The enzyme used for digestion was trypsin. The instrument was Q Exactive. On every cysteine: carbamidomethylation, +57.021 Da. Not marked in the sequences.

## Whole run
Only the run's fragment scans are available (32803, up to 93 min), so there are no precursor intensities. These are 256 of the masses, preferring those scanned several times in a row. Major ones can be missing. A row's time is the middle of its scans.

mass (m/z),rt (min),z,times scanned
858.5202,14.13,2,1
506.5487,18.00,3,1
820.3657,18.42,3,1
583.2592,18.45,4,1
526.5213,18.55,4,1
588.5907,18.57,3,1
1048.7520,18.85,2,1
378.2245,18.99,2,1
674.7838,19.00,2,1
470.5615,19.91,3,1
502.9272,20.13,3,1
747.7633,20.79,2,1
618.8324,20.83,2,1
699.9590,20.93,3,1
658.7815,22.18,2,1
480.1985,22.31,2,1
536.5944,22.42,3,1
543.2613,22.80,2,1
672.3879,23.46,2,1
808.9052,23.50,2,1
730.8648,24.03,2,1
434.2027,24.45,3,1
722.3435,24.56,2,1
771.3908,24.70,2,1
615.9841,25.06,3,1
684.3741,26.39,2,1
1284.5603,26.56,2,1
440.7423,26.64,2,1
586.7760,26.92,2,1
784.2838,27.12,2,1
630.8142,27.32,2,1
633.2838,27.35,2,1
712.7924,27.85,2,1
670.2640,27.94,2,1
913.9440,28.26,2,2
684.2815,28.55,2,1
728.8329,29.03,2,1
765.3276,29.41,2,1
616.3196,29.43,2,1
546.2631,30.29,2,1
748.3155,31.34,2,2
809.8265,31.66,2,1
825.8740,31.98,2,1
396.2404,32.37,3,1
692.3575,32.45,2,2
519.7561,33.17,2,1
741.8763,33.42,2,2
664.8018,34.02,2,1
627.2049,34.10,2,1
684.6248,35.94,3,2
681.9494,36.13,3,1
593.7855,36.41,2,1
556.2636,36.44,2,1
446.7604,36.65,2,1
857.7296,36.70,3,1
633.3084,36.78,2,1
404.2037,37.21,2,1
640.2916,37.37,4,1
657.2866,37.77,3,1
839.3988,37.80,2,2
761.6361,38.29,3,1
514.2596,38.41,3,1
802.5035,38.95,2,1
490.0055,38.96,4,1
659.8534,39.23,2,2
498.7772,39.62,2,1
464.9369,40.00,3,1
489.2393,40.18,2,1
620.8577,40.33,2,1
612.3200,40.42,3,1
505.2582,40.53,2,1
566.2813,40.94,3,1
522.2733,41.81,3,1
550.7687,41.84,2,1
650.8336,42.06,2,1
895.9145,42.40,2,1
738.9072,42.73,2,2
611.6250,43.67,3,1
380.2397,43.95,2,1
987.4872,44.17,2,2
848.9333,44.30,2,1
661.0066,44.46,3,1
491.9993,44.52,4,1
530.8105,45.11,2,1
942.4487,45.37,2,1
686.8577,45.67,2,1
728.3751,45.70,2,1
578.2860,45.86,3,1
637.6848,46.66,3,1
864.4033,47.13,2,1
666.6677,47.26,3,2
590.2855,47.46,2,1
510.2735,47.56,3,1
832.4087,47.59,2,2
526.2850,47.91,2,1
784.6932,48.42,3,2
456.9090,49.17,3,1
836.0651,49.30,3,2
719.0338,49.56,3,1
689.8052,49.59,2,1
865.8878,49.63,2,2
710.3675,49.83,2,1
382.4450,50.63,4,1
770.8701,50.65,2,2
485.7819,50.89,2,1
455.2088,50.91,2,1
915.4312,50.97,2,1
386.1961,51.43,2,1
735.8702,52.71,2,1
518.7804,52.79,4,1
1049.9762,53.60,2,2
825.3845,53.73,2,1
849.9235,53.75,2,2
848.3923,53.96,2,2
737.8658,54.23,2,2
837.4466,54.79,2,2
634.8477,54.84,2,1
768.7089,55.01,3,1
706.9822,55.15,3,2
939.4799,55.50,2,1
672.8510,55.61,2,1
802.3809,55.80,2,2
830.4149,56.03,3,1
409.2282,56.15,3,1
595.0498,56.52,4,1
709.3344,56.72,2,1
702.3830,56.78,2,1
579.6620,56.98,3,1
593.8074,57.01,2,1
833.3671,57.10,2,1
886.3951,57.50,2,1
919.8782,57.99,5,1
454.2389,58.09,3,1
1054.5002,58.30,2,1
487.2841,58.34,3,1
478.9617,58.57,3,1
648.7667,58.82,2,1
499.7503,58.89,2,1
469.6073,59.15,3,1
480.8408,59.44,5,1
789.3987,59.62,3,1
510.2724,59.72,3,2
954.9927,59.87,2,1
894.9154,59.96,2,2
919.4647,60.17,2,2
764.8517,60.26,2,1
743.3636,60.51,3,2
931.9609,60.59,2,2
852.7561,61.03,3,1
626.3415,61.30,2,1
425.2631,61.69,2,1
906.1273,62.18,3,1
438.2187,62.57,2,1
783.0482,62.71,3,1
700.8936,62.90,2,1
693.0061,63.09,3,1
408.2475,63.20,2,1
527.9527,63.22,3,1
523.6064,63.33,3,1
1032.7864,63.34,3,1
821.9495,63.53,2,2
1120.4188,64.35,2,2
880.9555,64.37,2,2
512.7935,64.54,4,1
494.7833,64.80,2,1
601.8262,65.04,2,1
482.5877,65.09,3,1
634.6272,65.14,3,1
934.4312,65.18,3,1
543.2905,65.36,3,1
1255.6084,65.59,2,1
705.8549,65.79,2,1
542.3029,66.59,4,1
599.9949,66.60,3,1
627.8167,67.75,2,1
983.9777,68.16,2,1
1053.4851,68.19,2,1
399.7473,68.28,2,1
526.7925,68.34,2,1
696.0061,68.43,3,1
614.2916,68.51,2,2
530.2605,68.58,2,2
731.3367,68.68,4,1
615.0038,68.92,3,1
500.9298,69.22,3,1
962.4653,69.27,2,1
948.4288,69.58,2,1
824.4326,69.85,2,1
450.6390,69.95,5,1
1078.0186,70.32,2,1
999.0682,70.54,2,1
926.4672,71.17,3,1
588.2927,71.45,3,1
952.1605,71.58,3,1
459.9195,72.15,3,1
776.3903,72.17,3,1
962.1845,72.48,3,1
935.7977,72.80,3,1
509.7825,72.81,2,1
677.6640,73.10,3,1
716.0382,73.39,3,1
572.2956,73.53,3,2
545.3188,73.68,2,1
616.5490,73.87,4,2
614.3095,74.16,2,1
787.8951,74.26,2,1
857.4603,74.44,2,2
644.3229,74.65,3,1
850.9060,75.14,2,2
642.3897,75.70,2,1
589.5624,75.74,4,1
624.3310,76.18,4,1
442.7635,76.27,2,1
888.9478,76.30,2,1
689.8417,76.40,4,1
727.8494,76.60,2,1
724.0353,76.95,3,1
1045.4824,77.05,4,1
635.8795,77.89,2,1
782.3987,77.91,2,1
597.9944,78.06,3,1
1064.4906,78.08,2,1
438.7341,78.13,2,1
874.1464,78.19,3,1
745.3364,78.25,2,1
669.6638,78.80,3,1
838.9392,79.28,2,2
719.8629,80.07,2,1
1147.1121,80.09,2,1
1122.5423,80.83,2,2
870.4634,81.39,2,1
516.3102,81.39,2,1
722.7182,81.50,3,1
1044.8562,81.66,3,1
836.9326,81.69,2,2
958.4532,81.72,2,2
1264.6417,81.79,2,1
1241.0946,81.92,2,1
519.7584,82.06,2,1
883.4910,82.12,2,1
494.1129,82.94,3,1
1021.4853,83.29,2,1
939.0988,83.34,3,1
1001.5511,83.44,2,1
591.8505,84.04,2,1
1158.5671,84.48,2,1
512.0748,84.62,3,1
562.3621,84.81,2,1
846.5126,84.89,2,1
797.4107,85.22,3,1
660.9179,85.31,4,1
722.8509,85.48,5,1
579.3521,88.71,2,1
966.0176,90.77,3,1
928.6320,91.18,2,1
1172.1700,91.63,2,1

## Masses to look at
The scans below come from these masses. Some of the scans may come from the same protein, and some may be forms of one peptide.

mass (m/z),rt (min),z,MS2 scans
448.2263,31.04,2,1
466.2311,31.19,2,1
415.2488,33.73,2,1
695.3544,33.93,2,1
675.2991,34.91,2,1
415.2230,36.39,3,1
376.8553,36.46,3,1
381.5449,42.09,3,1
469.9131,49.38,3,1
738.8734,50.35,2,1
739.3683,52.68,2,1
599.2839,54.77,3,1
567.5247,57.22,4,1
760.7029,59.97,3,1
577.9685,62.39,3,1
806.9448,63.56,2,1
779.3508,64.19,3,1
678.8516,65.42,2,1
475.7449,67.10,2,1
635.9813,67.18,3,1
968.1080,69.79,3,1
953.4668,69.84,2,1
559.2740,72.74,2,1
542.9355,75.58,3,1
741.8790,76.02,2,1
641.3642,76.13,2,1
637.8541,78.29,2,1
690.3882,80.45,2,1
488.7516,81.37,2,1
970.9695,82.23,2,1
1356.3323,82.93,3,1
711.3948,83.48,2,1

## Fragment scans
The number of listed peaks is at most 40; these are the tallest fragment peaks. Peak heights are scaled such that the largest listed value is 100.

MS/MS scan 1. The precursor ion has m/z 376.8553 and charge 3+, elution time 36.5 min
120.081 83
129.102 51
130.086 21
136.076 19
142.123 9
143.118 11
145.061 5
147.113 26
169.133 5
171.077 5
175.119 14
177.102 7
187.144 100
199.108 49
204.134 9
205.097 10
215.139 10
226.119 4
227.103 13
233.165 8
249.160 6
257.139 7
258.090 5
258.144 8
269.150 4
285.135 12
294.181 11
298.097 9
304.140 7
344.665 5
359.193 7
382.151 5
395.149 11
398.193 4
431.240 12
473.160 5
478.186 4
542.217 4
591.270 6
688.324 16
Best match: TLPEPCHFK (almost certain, 99%)
Fragment matches: 187.144: a2; 120.081: imm F; 129.102: y1-H2O; 199.108: int. PE-CO; 147.113: y1; 130.086: y1-NH3; 688.324: y5; 227.103: int. PE; 431.240: y3; 285.135: int. HF; 395.149: int. PCH; 294.181: y2; 215.139: b2; 298.097: int. CH; 257.139: int. HF-CO; 591.270: y4; 258.090: int. PC; 344.665: y5++; 542.217: int. PCHF

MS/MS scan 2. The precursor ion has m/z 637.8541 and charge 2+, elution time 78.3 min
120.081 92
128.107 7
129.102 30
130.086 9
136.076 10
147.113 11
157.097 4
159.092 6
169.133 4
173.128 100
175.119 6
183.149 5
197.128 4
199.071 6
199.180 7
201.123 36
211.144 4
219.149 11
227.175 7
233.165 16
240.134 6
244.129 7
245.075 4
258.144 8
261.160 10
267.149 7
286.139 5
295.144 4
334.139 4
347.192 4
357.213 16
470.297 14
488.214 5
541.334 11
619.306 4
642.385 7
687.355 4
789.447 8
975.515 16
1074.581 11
Best match: TVVGEFTALLD[-18.0106]K (highly likely, 90%)
Fragment matches: 173.128: a2; 120.081: imm F; 201.123: b2; 129.102: y1-H2O; 357.213: b4; 975.515: y9; 470.297: y4; 1074.581: y10; 541.334: y5; 147.113: y1; 130.086: y1-NH3; 789.447: y7; 244.129: y2; 227.175: int. LL; 642.385: y6; 199.180: int. LL-CO; 286.139: int. VGE; 334.139: int. GEF; 157.097: int. VG

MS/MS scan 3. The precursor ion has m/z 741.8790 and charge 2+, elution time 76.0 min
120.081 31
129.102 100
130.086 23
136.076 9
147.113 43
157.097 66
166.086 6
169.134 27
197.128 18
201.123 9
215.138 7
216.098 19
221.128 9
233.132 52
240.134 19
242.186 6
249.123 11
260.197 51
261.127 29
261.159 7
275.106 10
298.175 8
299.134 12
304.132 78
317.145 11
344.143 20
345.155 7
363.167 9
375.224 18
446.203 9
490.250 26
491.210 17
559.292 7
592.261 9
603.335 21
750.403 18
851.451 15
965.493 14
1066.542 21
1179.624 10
Best match: GVM[+15.9949]LTNTFLDDIK (almost certain, 99%)
Fragment matches: 129.102: a2; 304.132: b3; 157.097: b2; 233.132: int. M[+15.9949]L-CO; 260.197: y2; 147.113: y1; 120.081: imm F; 261.127: int. M[+15.9949]L; 490.250: y4; 130.086: y1-NH3; 1066.542: y9; 603.335: y5; 344.143: int. LDD; 240.134: b3-CH4SO; 216.098: int. TN; 750.403: y6; 375.224: y3; 197.128: int. LT-H2O; 491.210: int. FLDD; 851.451: y7; 965.493: y8; 299.134: int. TNT-H2O; 317.145: int. TNT; 249.123: int. TF; 1179.624: y10; 363.167: int. NTF; 221.128: int. TF-CO; 345.155: int. NTF-H2O; 215.138: int. LT; 261.159: int. FL; 242.186: y2-H2O

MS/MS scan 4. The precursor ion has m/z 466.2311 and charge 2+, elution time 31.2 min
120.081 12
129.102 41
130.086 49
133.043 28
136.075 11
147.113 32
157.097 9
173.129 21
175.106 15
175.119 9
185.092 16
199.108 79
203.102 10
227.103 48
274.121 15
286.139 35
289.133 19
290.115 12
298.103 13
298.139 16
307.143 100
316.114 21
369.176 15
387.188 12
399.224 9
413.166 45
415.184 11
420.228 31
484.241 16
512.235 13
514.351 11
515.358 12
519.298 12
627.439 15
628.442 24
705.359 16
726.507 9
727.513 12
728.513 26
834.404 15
Best match: PEADVLCK (almost certain, 99%)
Fragment matches: 307.143: y2; 199.108: a2; 130.086: y1-NH3; 227.103: b2; 413.166: b4; 129.102: y1-H2O; 286.139: int. ADV; 147.113: y1; 420.228: y3; 133.043: imm C(cam); 316.114: int. EAD; 289.133: y2-H2O; 705.359: y6; 484.241: a5; 298.139: b3; 274.121: int. LC; 834.404: y7; 512.235: b5; 298.103: int. EAD-H2O; 290.115: y2-NH3; 519.298: y4; 415.184: int. EADV; 399.224: int. ADVL

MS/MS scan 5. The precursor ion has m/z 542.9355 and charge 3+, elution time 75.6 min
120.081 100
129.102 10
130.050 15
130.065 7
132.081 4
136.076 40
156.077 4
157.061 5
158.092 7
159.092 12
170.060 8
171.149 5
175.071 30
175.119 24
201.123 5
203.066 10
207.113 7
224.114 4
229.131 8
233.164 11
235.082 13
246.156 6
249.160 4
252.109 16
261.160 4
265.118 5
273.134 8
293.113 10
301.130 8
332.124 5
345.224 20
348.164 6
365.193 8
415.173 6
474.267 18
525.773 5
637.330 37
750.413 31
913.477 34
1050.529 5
Best match: DSFLNHYIYEVAR (almost certain, 99%)
Fragment matches: 120.081: imm F; 136.076: imm Y; 637.330: y5; 913.477: y7; 750.413: y6; 175.071: a2; 175.119: y1; 345.224: y3; 474.267: y4; 252.109: int. NH; 233.164: int. FL-CO; 203.066: b2; 293.113: int. YE; 301.130: int. HY; 365.193: int. LNH; 229.131: y2-NH3; 273.134: int. HY-CO; 158.092: y1-NH3; 246.156: y2; 415.173: int. NHY; 265.118: int. YE-CO; 1050.529: y8; 525.773: y8++; 332.124: b3-H2O; 224.114: int. NH-CO; 261.160: int. FL

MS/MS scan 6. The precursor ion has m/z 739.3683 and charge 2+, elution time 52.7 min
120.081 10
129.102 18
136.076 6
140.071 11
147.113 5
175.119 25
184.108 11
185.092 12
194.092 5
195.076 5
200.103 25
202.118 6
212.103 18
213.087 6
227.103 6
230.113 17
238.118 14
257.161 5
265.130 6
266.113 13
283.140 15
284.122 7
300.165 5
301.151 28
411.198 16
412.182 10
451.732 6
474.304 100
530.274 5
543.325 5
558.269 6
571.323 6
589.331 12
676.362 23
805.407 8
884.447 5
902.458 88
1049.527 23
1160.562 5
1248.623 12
Best match: QTAQFPESN[+0.9840]SLVR (almost certain, 99%)
Fragment matches: 474.304: y4; 902.458: y8; 301.151: b3; 175.119: y1; 200.103: int. AQ; 1049.527: y9; 676.362: y6; 212.103: b2-H2O; 230.113: b2; 411.198: b4-H2O; 283.140: b3-H2O; 589.331: y5; 1248.623: y11; 120.081: imm F; 412.182: b4-NH3; 805.407: y7; 284.122: b3-NH3; 213.087: b2-NH3; 227.103: int. PE; 451.732: y8++; 202.118: a2; 571.323: y5-H2O; 558.269: b5-H2O; 1160.562: y10-NH3; 257.161: y2-NH3; 884.447: y8-H2O

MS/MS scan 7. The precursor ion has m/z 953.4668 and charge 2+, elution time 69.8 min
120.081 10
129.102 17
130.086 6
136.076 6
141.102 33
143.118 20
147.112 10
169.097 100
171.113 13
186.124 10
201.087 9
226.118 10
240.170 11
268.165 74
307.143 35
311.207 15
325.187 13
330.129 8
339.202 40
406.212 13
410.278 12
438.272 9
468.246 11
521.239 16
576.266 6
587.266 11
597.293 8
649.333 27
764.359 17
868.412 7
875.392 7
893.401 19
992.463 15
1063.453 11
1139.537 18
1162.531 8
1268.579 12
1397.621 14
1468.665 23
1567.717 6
Best match: GLPAVAEEFVEDKDVCK (almost certain, 99%)
Fragment matches: 169.097: int. PA; 268.165: b3; 339.202: b4; 307.143: y2; 141.102: int. PA-CO; 649.333: y5; 1468.665: y12; 143.118: a2; 893.401: y7; 1139.537: y9; 129.102: y1-H2O; 764.359: y6; 521.239: y4; 311.207: a4; 992.463: y8; 1397.621: y11; 406.212: y3; 171.113: b2; 410.278: a5; 1268.579: y10; 240.170: a3; 468.246: int. PAVAE; 147.112: y1; 120.081: imm F; 438.272: b5; 201.087: int. AE; 330.129: int. AEE; 868.412: y15++; 875.392: y7-H2O; 1567.717: y13; 130.086: y1-NH3

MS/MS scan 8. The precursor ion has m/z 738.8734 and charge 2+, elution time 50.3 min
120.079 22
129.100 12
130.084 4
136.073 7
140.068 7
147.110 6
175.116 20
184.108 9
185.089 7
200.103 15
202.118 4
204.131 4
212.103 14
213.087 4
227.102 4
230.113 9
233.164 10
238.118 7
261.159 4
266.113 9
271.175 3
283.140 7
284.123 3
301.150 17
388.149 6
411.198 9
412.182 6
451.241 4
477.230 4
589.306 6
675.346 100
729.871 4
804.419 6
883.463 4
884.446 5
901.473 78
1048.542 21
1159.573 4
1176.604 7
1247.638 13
Against scan 6, the neutral mass is about 0.99 Da lighter. Recurring here: that scan's b2, b3 and y1. Moved by the same mass, divided by the ion's charge: that scan's y7 to 804.419, y8 to 901.473, y8++ to 451.241, y9 to 1048.542, y11 to 1247.638.
Best match: QTAQFPESNSLVR (almost certain, 99%)
Fragment matches: 901.473: y8; 120.079: imm F; 1048.542: y9; 175.116: y1; 301.150: b3; 200.103: int. AQ; 212.103: b2-H2O; 1247.638: y11; 411.198: b4-H2O; 230.113: b2; 283.140: b3-H2O; 1176.604: y10; 804.419: y7; 412.182: b4-NH3; 884.446: y8-NH3; 213.087: b2-NH3; 729.871: precursor-H2O++; 451.241: y8++; 202.118: a2; 1159.573: y10-NH3; 883.463: y8-H2O; 227.102: int. PE; 284.123: b3-NH3

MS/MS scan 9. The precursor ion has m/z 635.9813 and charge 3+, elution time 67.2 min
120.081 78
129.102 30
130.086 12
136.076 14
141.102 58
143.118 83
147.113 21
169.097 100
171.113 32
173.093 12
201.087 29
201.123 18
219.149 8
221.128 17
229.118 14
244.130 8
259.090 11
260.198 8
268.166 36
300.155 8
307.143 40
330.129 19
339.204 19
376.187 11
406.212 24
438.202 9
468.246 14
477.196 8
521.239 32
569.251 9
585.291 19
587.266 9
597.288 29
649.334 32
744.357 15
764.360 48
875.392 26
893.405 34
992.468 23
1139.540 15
Same neutral mass as scan 7, at another charge, but 3 min earlier. Shared peaks include that scan's y2, y3, y4, y5, y6, y7, y8 and y9.
Best match: GLPAVAEEFVEDKDVCK (almost certain, 99%)
Fragment matches: 169.097: int. PA; 143.118: a2; 120.081: imm F; 141.102: int. PA-CO; 764.360: y6; 307.143: y2; 268.166: b3; 893.405: y7; 171.113: b2; 649.334: y5; 521.239: y4; 129.102: y1-H2O; 201.087: int. AE; 597.288: int. PAVAEE; 875.392: y7-H2O; 406.212: y3; 992.468: y8; 147.113: y1; 330.129: int. AEE; 339.204: b4; 201.123: int. VE-CO; 1139.540: y9; 229.118: int. VE; 468.246: int. PAVAE; 130.086: y1-NH3; 173.093: int. AE-CO; 376.187: int. EFV; 259.090: int. EE; 438.202: y7-H2O++; 244.130: int. DK; 477.196: int. AEEF; 300.155: int. VAE

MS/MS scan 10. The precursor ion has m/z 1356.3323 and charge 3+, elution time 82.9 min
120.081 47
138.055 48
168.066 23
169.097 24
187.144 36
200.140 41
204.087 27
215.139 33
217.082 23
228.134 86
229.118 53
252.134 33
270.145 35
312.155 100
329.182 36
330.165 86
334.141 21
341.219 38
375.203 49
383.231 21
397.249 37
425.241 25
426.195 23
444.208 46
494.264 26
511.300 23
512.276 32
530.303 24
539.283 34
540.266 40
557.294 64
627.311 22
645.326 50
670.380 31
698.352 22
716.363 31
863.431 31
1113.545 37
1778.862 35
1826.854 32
Best match: IDTINLFPATLFDAFM[+15.9949]VAQNPGEWMLSCQNLNHLK picked at isotope +2 (about even, 45%); or IDTINLFPATLFDAFMVAQNPGEWM[+15.9949]LSCQNLNHLK picked at isotope +2 (less likely, 10%); or something else (about even, 45%)
The site of the modification is ambiguous.
Fragment matches, assuming the first: 312.155: b3-H2O; 228.134: int. IN; 330.165: b3; 557.294: b5; 229.118: b2; 645.326: int. PATLFD; 375.203: int. NLF; 120.081: imm F; 444.208: int. DTIN; 200.140: int. IN-CO; 540.266: b5-NH3; 341.219: int. INL; 397.249: y3; 1113.545: y9; 187.144: int. TI-CO; 329.182: int. TIN; 270.145: int. PAT; 539.283: b5-H2O; 252.134: int. PAT-H2O; 215.139: int. TI; 1826.854: y15; 670.380: b6; 494.264: y4-NH3; 425.241: b4-H2O; 169.097: int. PA; 511.300: y4; 217.082: int. DT; 383.231: int. PATL; 334.141: int. FDA

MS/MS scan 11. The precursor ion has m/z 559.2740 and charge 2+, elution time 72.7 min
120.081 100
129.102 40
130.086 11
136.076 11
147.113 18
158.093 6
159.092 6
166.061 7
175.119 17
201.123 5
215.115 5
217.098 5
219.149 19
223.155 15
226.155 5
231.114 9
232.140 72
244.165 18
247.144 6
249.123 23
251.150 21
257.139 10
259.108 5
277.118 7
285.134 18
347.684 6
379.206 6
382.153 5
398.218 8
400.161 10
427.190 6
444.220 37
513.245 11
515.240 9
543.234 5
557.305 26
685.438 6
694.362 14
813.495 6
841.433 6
Best match: EFFHLPDGR (almost certain, 99%)
Fragment matches: 120.081: imm F; 232.140: y2; 444.220: y4; 557.305: y5; 249.123: a2; 251.150: int. HL; 285.134: int. FH; 175.119: y1; 223.155: int. HL-CO; 694.362: y6; 257.139: int. FH-CO; 398.218: int. FHL; 277.118: b2; 158.093: y1-NH3; 841.433: y7; 347.684: y6++; 427.190: y4-NH3; 543.234: b4-H2O; 259.108: b2-H2O; 215.115: y2-NH3

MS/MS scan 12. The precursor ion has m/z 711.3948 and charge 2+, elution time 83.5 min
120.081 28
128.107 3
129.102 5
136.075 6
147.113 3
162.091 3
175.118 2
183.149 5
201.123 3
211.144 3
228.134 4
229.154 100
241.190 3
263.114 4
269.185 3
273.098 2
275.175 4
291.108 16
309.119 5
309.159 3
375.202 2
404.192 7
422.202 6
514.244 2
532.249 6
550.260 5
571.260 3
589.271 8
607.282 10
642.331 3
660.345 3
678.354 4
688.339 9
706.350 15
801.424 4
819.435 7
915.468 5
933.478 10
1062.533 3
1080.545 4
Best match: [+42.0106]-EHLQGVLNFLPL (highly likely, 90%)
Fragment matches: 229.154: y2; 120.081: imm F; 291.108: b2-H2O; 706.350: b6; 607.282: b5; 933.478: b8; 688.339: b6-H2O; 589.271: b5-H2O; 404.192: b3-H2O; 819.435: b7; 422.202: b3; 532.249: b4-H2O; 550.260: b4; 309.119: b2; 915.468: b8-H2O; 228.134: int. LN; 678.354: a6; 1080.545: b9; 801.424: b7-H2O; 1062.533: b9-H2O; 211.144: y2-H2O; 375.202: int. LNF

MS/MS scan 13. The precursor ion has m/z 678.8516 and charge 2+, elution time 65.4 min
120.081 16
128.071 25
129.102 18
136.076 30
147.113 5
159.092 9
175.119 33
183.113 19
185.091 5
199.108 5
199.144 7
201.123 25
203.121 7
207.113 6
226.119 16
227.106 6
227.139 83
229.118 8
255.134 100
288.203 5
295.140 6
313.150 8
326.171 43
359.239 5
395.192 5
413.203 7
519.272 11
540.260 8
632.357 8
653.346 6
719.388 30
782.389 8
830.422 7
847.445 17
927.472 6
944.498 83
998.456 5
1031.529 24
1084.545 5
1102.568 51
Best match: [+26.0157]-VEASPQSLCALR (more likely than not, 80%); or something else (less likely, 20%)
Fragment matches: 255.134: b2; 227.139: a2; 944.498: y8; 1102.568: y10; 326.171: b3; 175.119: y1; 719.388: y6; 201.123: int. SL; 1031.529: y9; 183.113: int. SL-H2O; 847.445: y7; 226.119: int. PQ; 519.272: y4; 313.150: int. SPQ; 632.357: y5; 830.422: y7-NH3; 413.203: b4; 927.472: y8-NH3; 295.140: int. SPQ-H2O; 359.239: y3; 395.192: b4-H2O; 185.091: int. SP; 998.456: b9; 288.203: y2

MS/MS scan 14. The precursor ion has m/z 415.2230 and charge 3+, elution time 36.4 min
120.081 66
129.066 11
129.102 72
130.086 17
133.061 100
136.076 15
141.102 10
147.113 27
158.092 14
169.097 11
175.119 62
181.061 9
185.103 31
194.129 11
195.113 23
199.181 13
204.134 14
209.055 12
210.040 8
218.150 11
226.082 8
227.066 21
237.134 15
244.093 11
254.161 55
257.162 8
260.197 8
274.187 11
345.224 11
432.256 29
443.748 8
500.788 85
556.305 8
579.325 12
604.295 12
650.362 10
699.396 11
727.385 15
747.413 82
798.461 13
Best match: DQPRPAFSAVR (almost certain, 99%)
Fragment matches: 500.788: y9++; 747.413: y7; 120.081: imm F; 175.119: y1; 254.161: int. PR; 432.256: y4; 227.066: b2-NH3; 158.092: y1-NH3; 579.325: y5; 244.093: b2; 274.187: y2; 345.224: y3; 169.097: int. PA; 650.362: y6; 141.102: int. PA-CO; 257.162: y2-NH3; 556.305: y10-NH3++; 226.082: b2-H2O; 443.748: y8-NH3++

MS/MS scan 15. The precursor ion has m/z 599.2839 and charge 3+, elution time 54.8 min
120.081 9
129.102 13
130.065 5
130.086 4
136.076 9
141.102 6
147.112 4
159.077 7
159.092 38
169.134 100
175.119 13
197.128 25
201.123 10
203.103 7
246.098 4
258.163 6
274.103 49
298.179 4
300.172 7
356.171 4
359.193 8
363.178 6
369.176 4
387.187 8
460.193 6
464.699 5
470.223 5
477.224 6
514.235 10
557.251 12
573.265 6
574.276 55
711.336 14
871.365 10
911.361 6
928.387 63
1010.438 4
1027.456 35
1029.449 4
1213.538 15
Best match: PVTGDLWVGCHPNGMR (almost certain, 99%)
Fragment matches: 169.134: a2; 928.387: y8; 574.276: y5; 274.103: int. TGD; 159.092: imm W; 1027.456: y9; 197.128: b2; 1213.538: y10; 711.336: y6; 175.119: y1; 557.251: y5-NH3; 514.235: y9++; 871.365: y7; 201.123: int. VT; 387.187: int. TGDL; 300.172: int. LW; 159.077: int. TG; 460.193: y4-NH3; 363.178: y3; 911.361: y8-NH3; 477.224: y4; 464.699: y8++; 470.223: b5; 356.171: y6++; 298.179: b3; 1010.438: y9-NH3

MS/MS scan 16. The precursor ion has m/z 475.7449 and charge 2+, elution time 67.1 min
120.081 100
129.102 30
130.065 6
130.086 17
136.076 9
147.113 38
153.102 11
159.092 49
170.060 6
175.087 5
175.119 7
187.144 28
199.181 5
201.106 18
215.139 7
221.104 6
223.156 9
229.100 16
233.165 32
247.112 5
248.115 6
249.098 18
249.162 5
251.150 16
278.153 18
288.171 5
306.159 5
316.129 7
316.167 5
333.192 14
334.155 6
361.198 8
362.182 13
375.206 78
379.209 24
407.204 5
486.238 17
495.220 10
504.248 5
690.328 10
Best match: LFWEPMK (almost certain, 99%)
Fragment matches: 120.081: imm F; 375.206: y3; 159.092: imm W; 147.113: y1; 233.165: a2; 129.102: y1-H2O; 278.153: y2; 201.106: int. PM-CO; 130.086: y1-NH3; 486.238: y4-H2O; 229.100: int. PM; 690.328: y5; 316.129: int. WE; 334.155: int. FW; 306.159: int. FW-CO; 504.248: y4

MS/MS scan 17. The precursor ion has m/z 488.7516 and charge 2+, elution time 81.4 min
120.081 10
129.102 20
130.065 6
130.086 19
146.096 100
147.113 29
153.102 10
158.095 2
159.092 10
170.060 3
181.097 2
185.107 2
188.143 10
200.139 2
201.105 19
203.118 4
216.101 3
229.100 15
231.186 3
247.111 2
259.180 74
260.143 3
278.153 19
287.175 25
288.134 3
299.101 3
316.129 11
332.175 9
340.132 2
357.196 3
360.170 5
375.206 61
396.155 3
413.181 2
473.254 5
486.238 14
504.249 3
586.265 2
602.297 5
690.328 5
Against scan 16, this peptide measures about 26.01 Da heavier. Recurring here: that scan's y1, y2, y3, y4 and y5.
Best match: [+26.0157]-LFWEPMK (highly likely, 90%)
Fragment matches: 259.180: a2; 375.206: y3; 147.113: y1; 287.175: b2; 129.102: y1-H2O; 201.105: int. PM-CO; 130.086: y1-NH3; 278.153: y2; 229.100: int. PM; 486.238: y4-H2O; 316.129: int. WE; 159.092: imm W; 120.081: imm F; 602.297: b4; 690.328: y5; 473.254: b3; 288.134: int. WE-CO; 504.249: y4; 357.196: y3-H2O; 260.143: y2-H2O; 413.181: int. WEP

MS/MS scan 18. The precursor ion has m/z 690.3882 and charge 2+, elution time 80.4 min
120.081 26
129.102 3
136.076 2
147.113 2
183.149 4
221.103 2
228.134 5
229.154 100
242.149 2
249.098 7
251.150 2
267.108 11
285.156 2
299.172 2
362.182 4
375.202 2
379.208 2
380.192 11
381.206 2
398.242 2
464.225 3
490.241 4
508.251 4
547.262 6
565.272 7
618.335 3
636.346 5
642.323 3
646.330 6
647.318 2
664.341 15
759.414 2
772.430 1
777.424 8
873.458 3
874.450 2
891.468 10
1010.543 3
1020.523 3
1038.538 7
Compared with scan 12, this peptide measures about 42.01 Da lighter. Recurring here: scan 12's y2. Moved by the same mass: that scan's b2 to 267.108, b3 to 380.192, b4 to 508.251, b5 to 565.272, b6 to 664.341.
Best match: EHLQGVLNFLPL (almost certain, 99%)
Fragment matches: 229.154: y2; 120.081: imm F; 664.341: b6; 380.192: b3; 267.108: b2; 891.468: b8; 777.424: b7; 249.098: b2-H2O; 1038.538: b9; 565.272: b5; 547.262: b5-H2O; 646.330: b6-H2O; 636.346: a6; 228.134: int. LN; 362.182: b3-H2O; 508.251: b4; 490.241: b4-H2O; 873.458: b8-H2O; 1020.523: b9-H2O; 1010.543: a9; 379.208: int. HLQ; 647.318: b6-NH3; 375.202: int. LNF; 398.242: int. LQGV; 251.150: int. HL; 285.156: int. QGV; 242.149: int. LQ; 299.172: int. LQG; 759.414: b7-H2O

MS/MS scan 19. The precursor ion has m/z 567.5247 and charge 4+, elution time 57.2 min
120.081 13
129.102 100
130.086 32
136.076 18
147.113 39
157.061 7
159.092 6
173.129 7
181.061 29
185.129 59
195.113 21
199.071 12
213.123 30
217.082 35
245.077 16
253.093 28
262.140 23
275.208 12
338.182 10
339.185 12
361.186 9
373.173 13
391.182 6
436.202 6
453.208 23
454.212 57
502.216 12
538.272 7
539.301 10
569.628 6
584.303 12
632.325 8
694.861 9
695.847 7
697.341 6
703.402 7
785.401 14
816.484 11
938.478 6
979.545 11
Best match: DEDSIHWQRPEIQLQEDK picked at isotope +1 (highly likely, 90%)
Fragment matches: 129.102: y1-H2O; 147.113: y1; 217.082: a2; 130.086: y1-NH3; 262.140: y2; 453.208: int. DSIH; 245.077: b2; 785.401: y12++; 373.173: y3-H2O; 502.216: y4-NH3; 338.182: int. SIH; 632.325: y5; 391.182: y3; 159.092: imm W; 569.628: y13+++

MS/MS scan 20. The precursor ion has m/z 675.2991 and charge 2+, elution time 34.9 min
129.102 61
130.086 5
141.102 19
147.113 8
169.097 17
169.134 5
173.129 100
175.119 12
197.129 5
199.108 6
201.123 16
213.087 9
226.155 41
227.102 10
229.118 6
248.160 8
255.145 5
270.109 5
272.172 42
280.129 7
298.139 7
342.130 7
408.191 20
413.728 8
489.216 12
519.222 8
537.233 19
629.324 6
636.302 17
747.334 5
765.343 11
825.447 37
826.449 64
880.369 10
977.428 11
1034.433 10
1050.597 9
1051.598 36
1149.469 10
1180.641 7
Best match: SLDGPDEVECTK (almost certain, 99%)
Fragment matches: 173.129: a2; 129.102: y1-H2O; 408.191: y3; 537.233: y4; 636.302: y5; 201.123: b2; 489.216: y8++; 765.343: y6; 977.428: y8; 880.369: y7; 1149.469: y10; 519.222: y4-H2O; 248.160: y2; 147.113: y1; 298.139: b3-H2O; 342.130: int. PDE; 130.086: y1-NH3; 270.109: int. DGP; 747.334: y6-H2O

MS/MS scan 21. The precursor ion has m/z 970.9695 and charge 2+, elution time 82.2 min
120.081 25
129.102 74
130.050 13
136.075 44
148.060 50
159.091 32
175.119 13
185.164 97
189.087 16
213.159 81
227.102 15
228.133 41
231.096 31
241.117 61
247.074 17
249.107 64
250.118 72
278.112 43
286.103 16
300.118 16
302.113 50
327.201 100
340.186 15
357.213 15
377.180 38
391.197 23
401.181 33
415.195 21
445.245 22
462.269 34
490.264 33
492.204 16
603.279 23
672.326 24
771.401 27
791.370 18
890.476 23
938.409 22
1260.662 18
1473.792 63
Best match: VLNYVDWIKEVMDSTE (highly likely, 90%)
Fragment matches: 327.201: b3; 185.164: a2; 213.159: b2; 250.118: int. NY-CO; 249.107: y2; 302.113: int. DW; 148.060: y1; 136.075: imm Y; 278.112: int. NY; 228.133: int. LN; 377.180: int. NYV; 462.269: a4; 490.264: b4; 401.181: int. VDW; 159.091: imm W; 231.096: y2-H2O; 391.197: int. LNY; 938.409: y8; 415.195: int. DWI; 1260.662: b10; 247.074: int. MD; 189.087: int. ST; 492.204: int. NYVD; 357.213: int. KEV; 130.050: y1-H2O

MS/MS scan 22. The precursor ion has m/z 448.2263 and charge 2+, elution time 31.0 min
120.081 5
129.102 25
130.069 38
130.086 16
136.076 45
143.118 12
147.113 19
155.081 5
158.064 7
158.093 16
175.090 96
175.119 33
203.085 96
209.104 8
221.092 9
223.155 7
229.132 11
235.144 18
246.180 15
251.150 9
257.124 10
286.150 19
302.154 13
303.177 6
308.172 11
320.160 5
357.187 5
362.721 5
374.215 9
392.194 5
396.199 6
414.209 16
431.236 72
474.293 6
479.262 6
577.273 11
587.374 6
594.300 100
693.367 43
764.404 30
Best match: MAVYGAGAR (almost certain, 99%)
Fragment matches: 594.300: y6; 175.090: a2; 203.085: b2; 431.236: y5; 136.076: imm Y; 693.367: y7; 175.119: y1; 764.404: y8; 286.150: y3-NH3; 158.093: y1-NH3; 414.209: y5-NH3; 302.154: b3; 577.273: y6-NH3; 229.132: y2-NH3; 257.124: int. GAGA; 221.092: int. YG; 374.215: y4; 303.177: y3; 320.160: int. VYG; 357.187: y4-NH3

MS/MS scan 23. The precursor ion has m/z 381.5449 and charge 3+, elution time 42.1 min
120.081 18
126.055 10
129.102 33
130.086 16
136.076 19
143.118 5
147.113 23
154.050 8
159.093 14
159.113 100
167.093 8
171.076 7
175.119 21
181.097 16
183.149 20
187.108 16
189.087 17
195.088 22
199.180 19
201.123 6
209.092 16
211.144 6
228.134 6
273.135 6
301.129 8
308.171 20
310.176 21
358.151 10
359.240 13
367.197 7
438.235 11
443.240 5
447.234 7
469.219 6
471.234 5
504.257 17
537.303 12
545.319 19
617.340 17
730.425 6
Best match: SVEPILGHYK (almost certain, 99%)
Fragment matches: 159.113: a2; 129.102: y1-H2O; 147.113: y1; 310.176: y2; 308.171: int. LGH; 136.076: imm Y; 504.257: y4; 617.340: y5; 187.108: b2; 130.086: y1-NH3; 358.151: int. GHY; 447.234: y3; 730.425: y6; 471.234: int. LGHY

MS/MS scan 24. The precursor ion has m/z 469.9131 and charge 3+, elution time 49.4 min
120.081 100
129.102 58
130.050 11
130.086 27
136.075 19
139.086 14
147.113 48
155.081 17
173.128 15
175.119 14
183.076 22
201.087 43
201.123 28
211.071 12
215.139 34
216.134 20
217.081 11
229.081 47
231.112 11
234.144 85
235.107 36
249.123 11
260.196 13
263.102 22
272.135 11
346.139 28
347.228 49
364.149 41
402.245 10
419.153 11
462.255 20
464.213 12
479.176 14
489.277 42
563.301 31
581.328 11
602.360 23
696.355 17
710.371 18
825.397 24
Best match: DQKDGYVLSLNR (highly likely, 90%)
Fragment matches: 489.277: y4; 235.107: b4-H2O++; 602.360: y5; 136.075: imm Y; 175.119: y1; 272.135: y2-NH3; 402.245: y3

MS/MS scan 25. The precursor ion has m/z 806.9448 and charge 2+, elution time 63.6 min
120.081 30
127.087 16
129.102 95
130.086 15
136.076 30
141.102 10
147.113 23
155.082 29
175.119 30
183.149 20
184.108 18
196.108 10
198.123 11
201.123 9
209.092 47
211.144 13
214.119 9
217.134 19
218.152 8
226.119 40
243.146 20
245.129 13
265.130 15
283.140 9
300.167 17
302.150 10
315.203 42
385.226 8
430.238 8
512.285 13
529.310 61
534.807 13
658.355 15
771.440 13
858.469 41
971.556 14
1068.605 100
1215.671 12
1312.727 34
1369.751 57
Best match: NKGPFPLSIEPTGVR picked at isotope +1 (almost certain, 99%)
Fragment matches: 1068.605: y10; 529.310: y5; 1369.751: y13; 858.469: y8; 226.119: b2-NH3; 1312.727: y12; 175.119: y1; 120.081: imm F; 155.082: int. GP; 243.146: b2; 183.149: int. PL-CO; 217.134: int. PF-CO; 300.167: b3; 127.087: int. GP-CO; 658.355: y6; 971.556: y9; 771.440: y7; 512.285: y5-NH3; 245.129: int. PF; 211.144: int. PL; 534.807: y10++; 1215.671: y11; 302.150: int. GPF; 201.123: int. LS; 283.140: b3-NH3

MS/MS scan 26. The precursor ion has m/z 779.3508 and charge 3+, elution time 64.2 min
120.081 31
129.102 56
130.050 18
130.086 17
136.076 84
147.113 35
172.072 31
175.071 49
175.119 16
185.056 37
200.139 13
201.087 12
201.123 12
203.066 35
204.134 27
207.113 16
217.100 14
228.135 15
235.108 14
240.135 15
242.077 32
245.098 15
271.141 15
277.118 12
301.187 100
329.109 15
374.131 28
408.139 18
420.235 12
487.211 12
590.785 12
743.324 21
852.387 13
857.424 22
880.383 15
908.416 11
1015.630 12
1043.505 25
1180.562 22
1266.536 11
Best match: DSGNIEDYYVHWYQQHPGK (almost certain, 99%)
Fragment matches: 301.187: y3; 136.076: imm Y; 129.102: y1-H2O; 175.071: a2; 185.056: b2-H2O; 147.113: y1; 203.066: b2; 242.077: b3-H2O; 172.072: int. GN; 374.131: b4; 204.134: y2; 1043.505: y8; 857.424: y7; 1180.562: y9; 408.139: int. EDY; 130.086: y1-NH3; 228.135: int. NI; 852.387: y13-NH3++; 200.139: int. NI-CO; 590.785: y9++; 420.235: y4-H2O; 487.211: b5

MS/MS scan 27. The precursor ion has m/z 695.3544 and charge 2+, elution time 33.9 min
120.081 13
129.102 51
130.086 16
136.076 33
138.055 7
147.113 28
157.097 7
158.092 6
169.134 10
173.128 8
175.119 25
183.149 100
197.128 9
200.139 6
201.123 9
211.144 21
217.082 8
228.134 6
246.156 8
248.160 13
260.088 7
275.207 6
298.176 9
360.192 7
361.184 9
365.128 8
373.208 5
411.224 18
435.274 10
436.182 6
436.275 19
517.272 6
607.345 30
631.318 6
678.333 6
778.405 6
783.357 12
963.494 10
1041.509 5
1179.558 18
Best match: PISEGQGNPVYTK (almost certain, 99%)
Fragment matches: 183.149: a2; 129.102: y1-H2O; 136.076: imm Y; 607.345: y5; 147.113: y1; 211.144: b2; 411.224: y3; 1179.558: y11; 130.086: y1-NH3; 248.160: y2; 783.357: b8; 169.134: int. PV-CO; 963.494: y9; 197.128: int. PV; 201.123: int. IS; 298.176: b3; 217.082: int. SE; 173.128: int. IS-CO; 360.192: int. PVY; 778.405: y7

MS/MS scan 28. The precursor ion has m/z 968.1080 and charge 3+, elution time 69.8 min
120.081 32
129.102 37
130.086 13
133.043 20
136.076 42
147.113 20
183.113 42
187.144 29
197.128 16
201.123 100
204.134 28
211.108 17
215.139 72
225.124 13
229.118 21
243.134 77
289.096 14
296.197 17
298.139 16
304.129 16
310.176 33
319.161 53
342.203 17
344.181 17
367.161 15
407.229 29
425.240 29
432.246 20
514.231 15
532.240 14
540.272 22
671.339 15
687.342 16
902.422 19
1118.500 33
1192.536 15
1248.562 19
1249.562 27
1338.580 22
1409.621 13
Best match: EVSSFIDKGQELCAGYSENTFTEYK (highly likely, 90%)
Fragment matches: 201.123: a2; 136.076: imm Y; 129.102: y1-H2O; 1118.500: y9; 310.176: y2; 120.081: imm F; 540.272: y4; 1338.580: y11; 229.118: b2; 147.113: y1; 133.043: imm C(cam); 902.422: y7; 211.108: b2-H2O; 298.139: b3-H2O; 532.240: b5-H2O; 289.096: int. CAG; 1409.621: y12; 130.086: y1-NH3

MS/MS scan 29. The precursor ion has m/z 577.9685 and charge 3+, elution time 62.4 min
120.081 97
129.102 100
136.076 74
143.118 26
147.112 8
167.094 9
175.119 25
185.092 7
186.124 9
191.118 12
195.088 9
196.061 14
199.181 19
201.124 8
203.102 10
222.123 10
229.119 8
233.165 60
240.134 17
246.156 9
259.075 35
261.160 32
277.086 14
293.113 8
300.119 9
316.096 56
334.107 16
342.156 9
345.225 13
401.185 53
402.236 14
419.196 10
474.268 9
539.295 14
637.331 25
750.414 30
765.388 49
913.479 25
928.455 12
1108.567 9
Best match: IFIIDTTYPEHTGPK (highly likely, 90%)
Fragment matches: 129.102: y1-H2O; 120.081: imm F; 136.076: imm Y; 233.165: a2; 765.388: y7; 261.160: b2; 539.295: y5; 402.236: y4; 928.455: y8; 147.112: y1

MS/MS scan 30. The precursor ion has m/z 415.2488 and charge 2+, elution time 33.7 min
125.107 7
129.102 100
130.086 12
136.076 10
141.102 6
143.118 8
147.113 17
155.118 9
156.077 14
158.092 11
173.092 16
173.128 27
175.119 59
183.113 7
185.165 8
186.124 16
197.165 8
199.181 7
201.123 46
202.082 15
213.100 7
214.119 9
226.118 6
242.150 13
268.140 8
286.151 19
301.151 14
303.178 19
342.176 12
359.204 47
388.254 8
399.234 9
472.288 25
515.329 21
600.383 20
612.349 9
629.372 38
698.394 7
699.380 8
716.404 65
Best match: LSNVLQR (highly likely, 95%)
Fragment matches: 716.404: y6; 175.119: y1; 201.123: b2; 629.372: y5; 173.128: a2; 515.329: y4; 286.151: y2-NH3; 303.178: y2; 186.124: int. NV-CO; 202.082: int. SN; 301.151: int. SNV; 242.150: int. LQ; 158.092: y1-NH3; 399.234: y3-NH3; 612.349: y5-NH3; 214.119: int. NV; 699.380: y6-NH3; 698.394: y6-H2O; 183.113: b2-H2O

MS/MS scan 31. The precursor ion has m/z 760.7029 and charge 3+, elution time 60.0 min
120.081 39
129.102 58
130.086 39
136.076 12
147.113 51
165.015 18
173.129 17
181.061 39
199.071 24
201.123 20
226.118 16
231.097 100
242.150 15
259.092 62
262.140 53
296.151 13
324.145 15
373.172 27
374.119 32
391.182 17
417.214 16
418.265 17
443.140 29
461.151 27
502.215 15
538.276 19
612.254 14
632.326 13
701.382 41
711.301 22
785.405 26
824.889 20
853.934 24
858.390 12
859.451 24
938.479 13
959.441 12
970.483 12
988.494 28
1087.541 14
Best match: no peptide assigned

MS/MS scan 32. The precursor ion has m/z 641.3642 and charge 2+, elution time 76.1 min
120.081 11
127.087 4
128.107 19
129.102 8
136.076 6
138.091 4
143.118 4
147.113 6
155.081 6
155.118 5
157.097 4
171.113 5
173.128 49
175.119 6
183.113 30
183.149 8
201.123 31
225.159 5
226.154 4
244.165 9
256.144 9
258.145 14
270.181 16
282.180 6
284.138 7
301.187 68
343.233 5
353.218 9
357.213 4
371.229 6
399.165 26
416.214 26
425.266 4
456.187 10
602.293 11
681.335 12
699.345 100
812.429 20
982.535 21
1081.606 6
Best match: VTVGLLPWDGPK (almost certain, 99%)
Fragment matches: 699.345: y6; 301.187: y3; 173.128: a2; 201.123: b2; 183.113: b2-H2O; 416.214: y4; 399.165: int. PWD; 982.535: y9; 812.429: y7; 270.181: int. VGL; 258.145: int. TVG; 681.335: y6-H2O; 602.293: y5; 456.187: int. PWDG; 244.165: y2; 256.144: int. PW-CO; 129.102: y1-H2O; 284.138: int. PW; 147.113: y1; 371.229: int. TVGL; 155.081: int. GP; 282.180: b3-H2O; 1081.606: y10; 171.113: int. GL; 226.154: y2-H2O; 127.087: int. GP-CO; 157.097: int. VG; 357.213: b4; 143.118: int. GL-CO

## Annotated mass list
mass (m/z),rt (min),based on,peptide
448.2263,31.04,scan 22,MAVYGAGAR
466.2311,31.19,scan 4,PEADVLCK
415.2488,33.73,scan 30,LSNVLQR
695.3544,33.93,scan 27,PISEGQGNPVYTK
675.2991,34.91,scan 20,SLDGPDEVECTK
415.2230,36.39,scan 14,DQPRPAFSAVR
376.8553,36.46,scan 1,TLPEPCHFK
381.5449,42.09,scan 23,SVEPILGHYK
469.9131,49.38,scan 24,DQKDGYVLSLNR
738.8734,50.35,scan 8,QTAQFPESNSLVR
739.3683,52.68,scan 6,QTAQFPESN[+0.9840]SLVR
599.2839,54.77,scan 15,PVTGDLWVGCHPNGMR
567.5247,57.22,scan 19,DEDSIHWQRPEIQLQEDK picked at isotope +1
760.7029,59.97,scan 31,unknown
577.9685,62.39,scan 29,IFIIDTTYPEHTGPK
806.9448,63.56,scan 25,NKGPFPLSIEPTGVR picked at isotope +1
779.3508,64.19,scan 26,DSGNIEDYYVHWYQQHPGK
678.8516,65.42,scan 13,[+26.0157]-VEASPQSLCALR (uncertain)
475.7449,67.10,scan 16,LFWEPMK
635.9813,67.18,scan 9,GLPAVAEEFVEDKDVCK
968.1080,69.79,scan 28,EVSSFIDKGQELCAGYSENTFTEYK
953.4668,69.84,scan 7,GLPAVAEEFVEDKDVCK
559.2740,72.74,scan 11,EFFHLPDGR
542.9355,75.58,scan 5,DSFLNHYIYEVAR
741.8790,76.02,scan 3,GVM[+15.9949]LTNTFLDDIK
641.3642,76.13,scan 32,VTVGLLPWDGPK
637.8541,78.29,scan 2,TVVGEFTALLD[-18.0106]K
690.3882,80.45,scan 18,EHLQGVLNFLPL
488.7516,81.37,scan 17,[+26.0157]-LFWEPMK
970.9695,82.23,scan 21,VLNYVDWIKEVMDSTE
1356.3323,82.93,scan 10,IDTINLFPATLFDAFM[+15.9949]VAQNPGEWMLSCQNLNHLK picked at isotope +2 (only a guess)
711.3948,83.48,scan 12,[+42.0106]-EHLQGVLNFLPL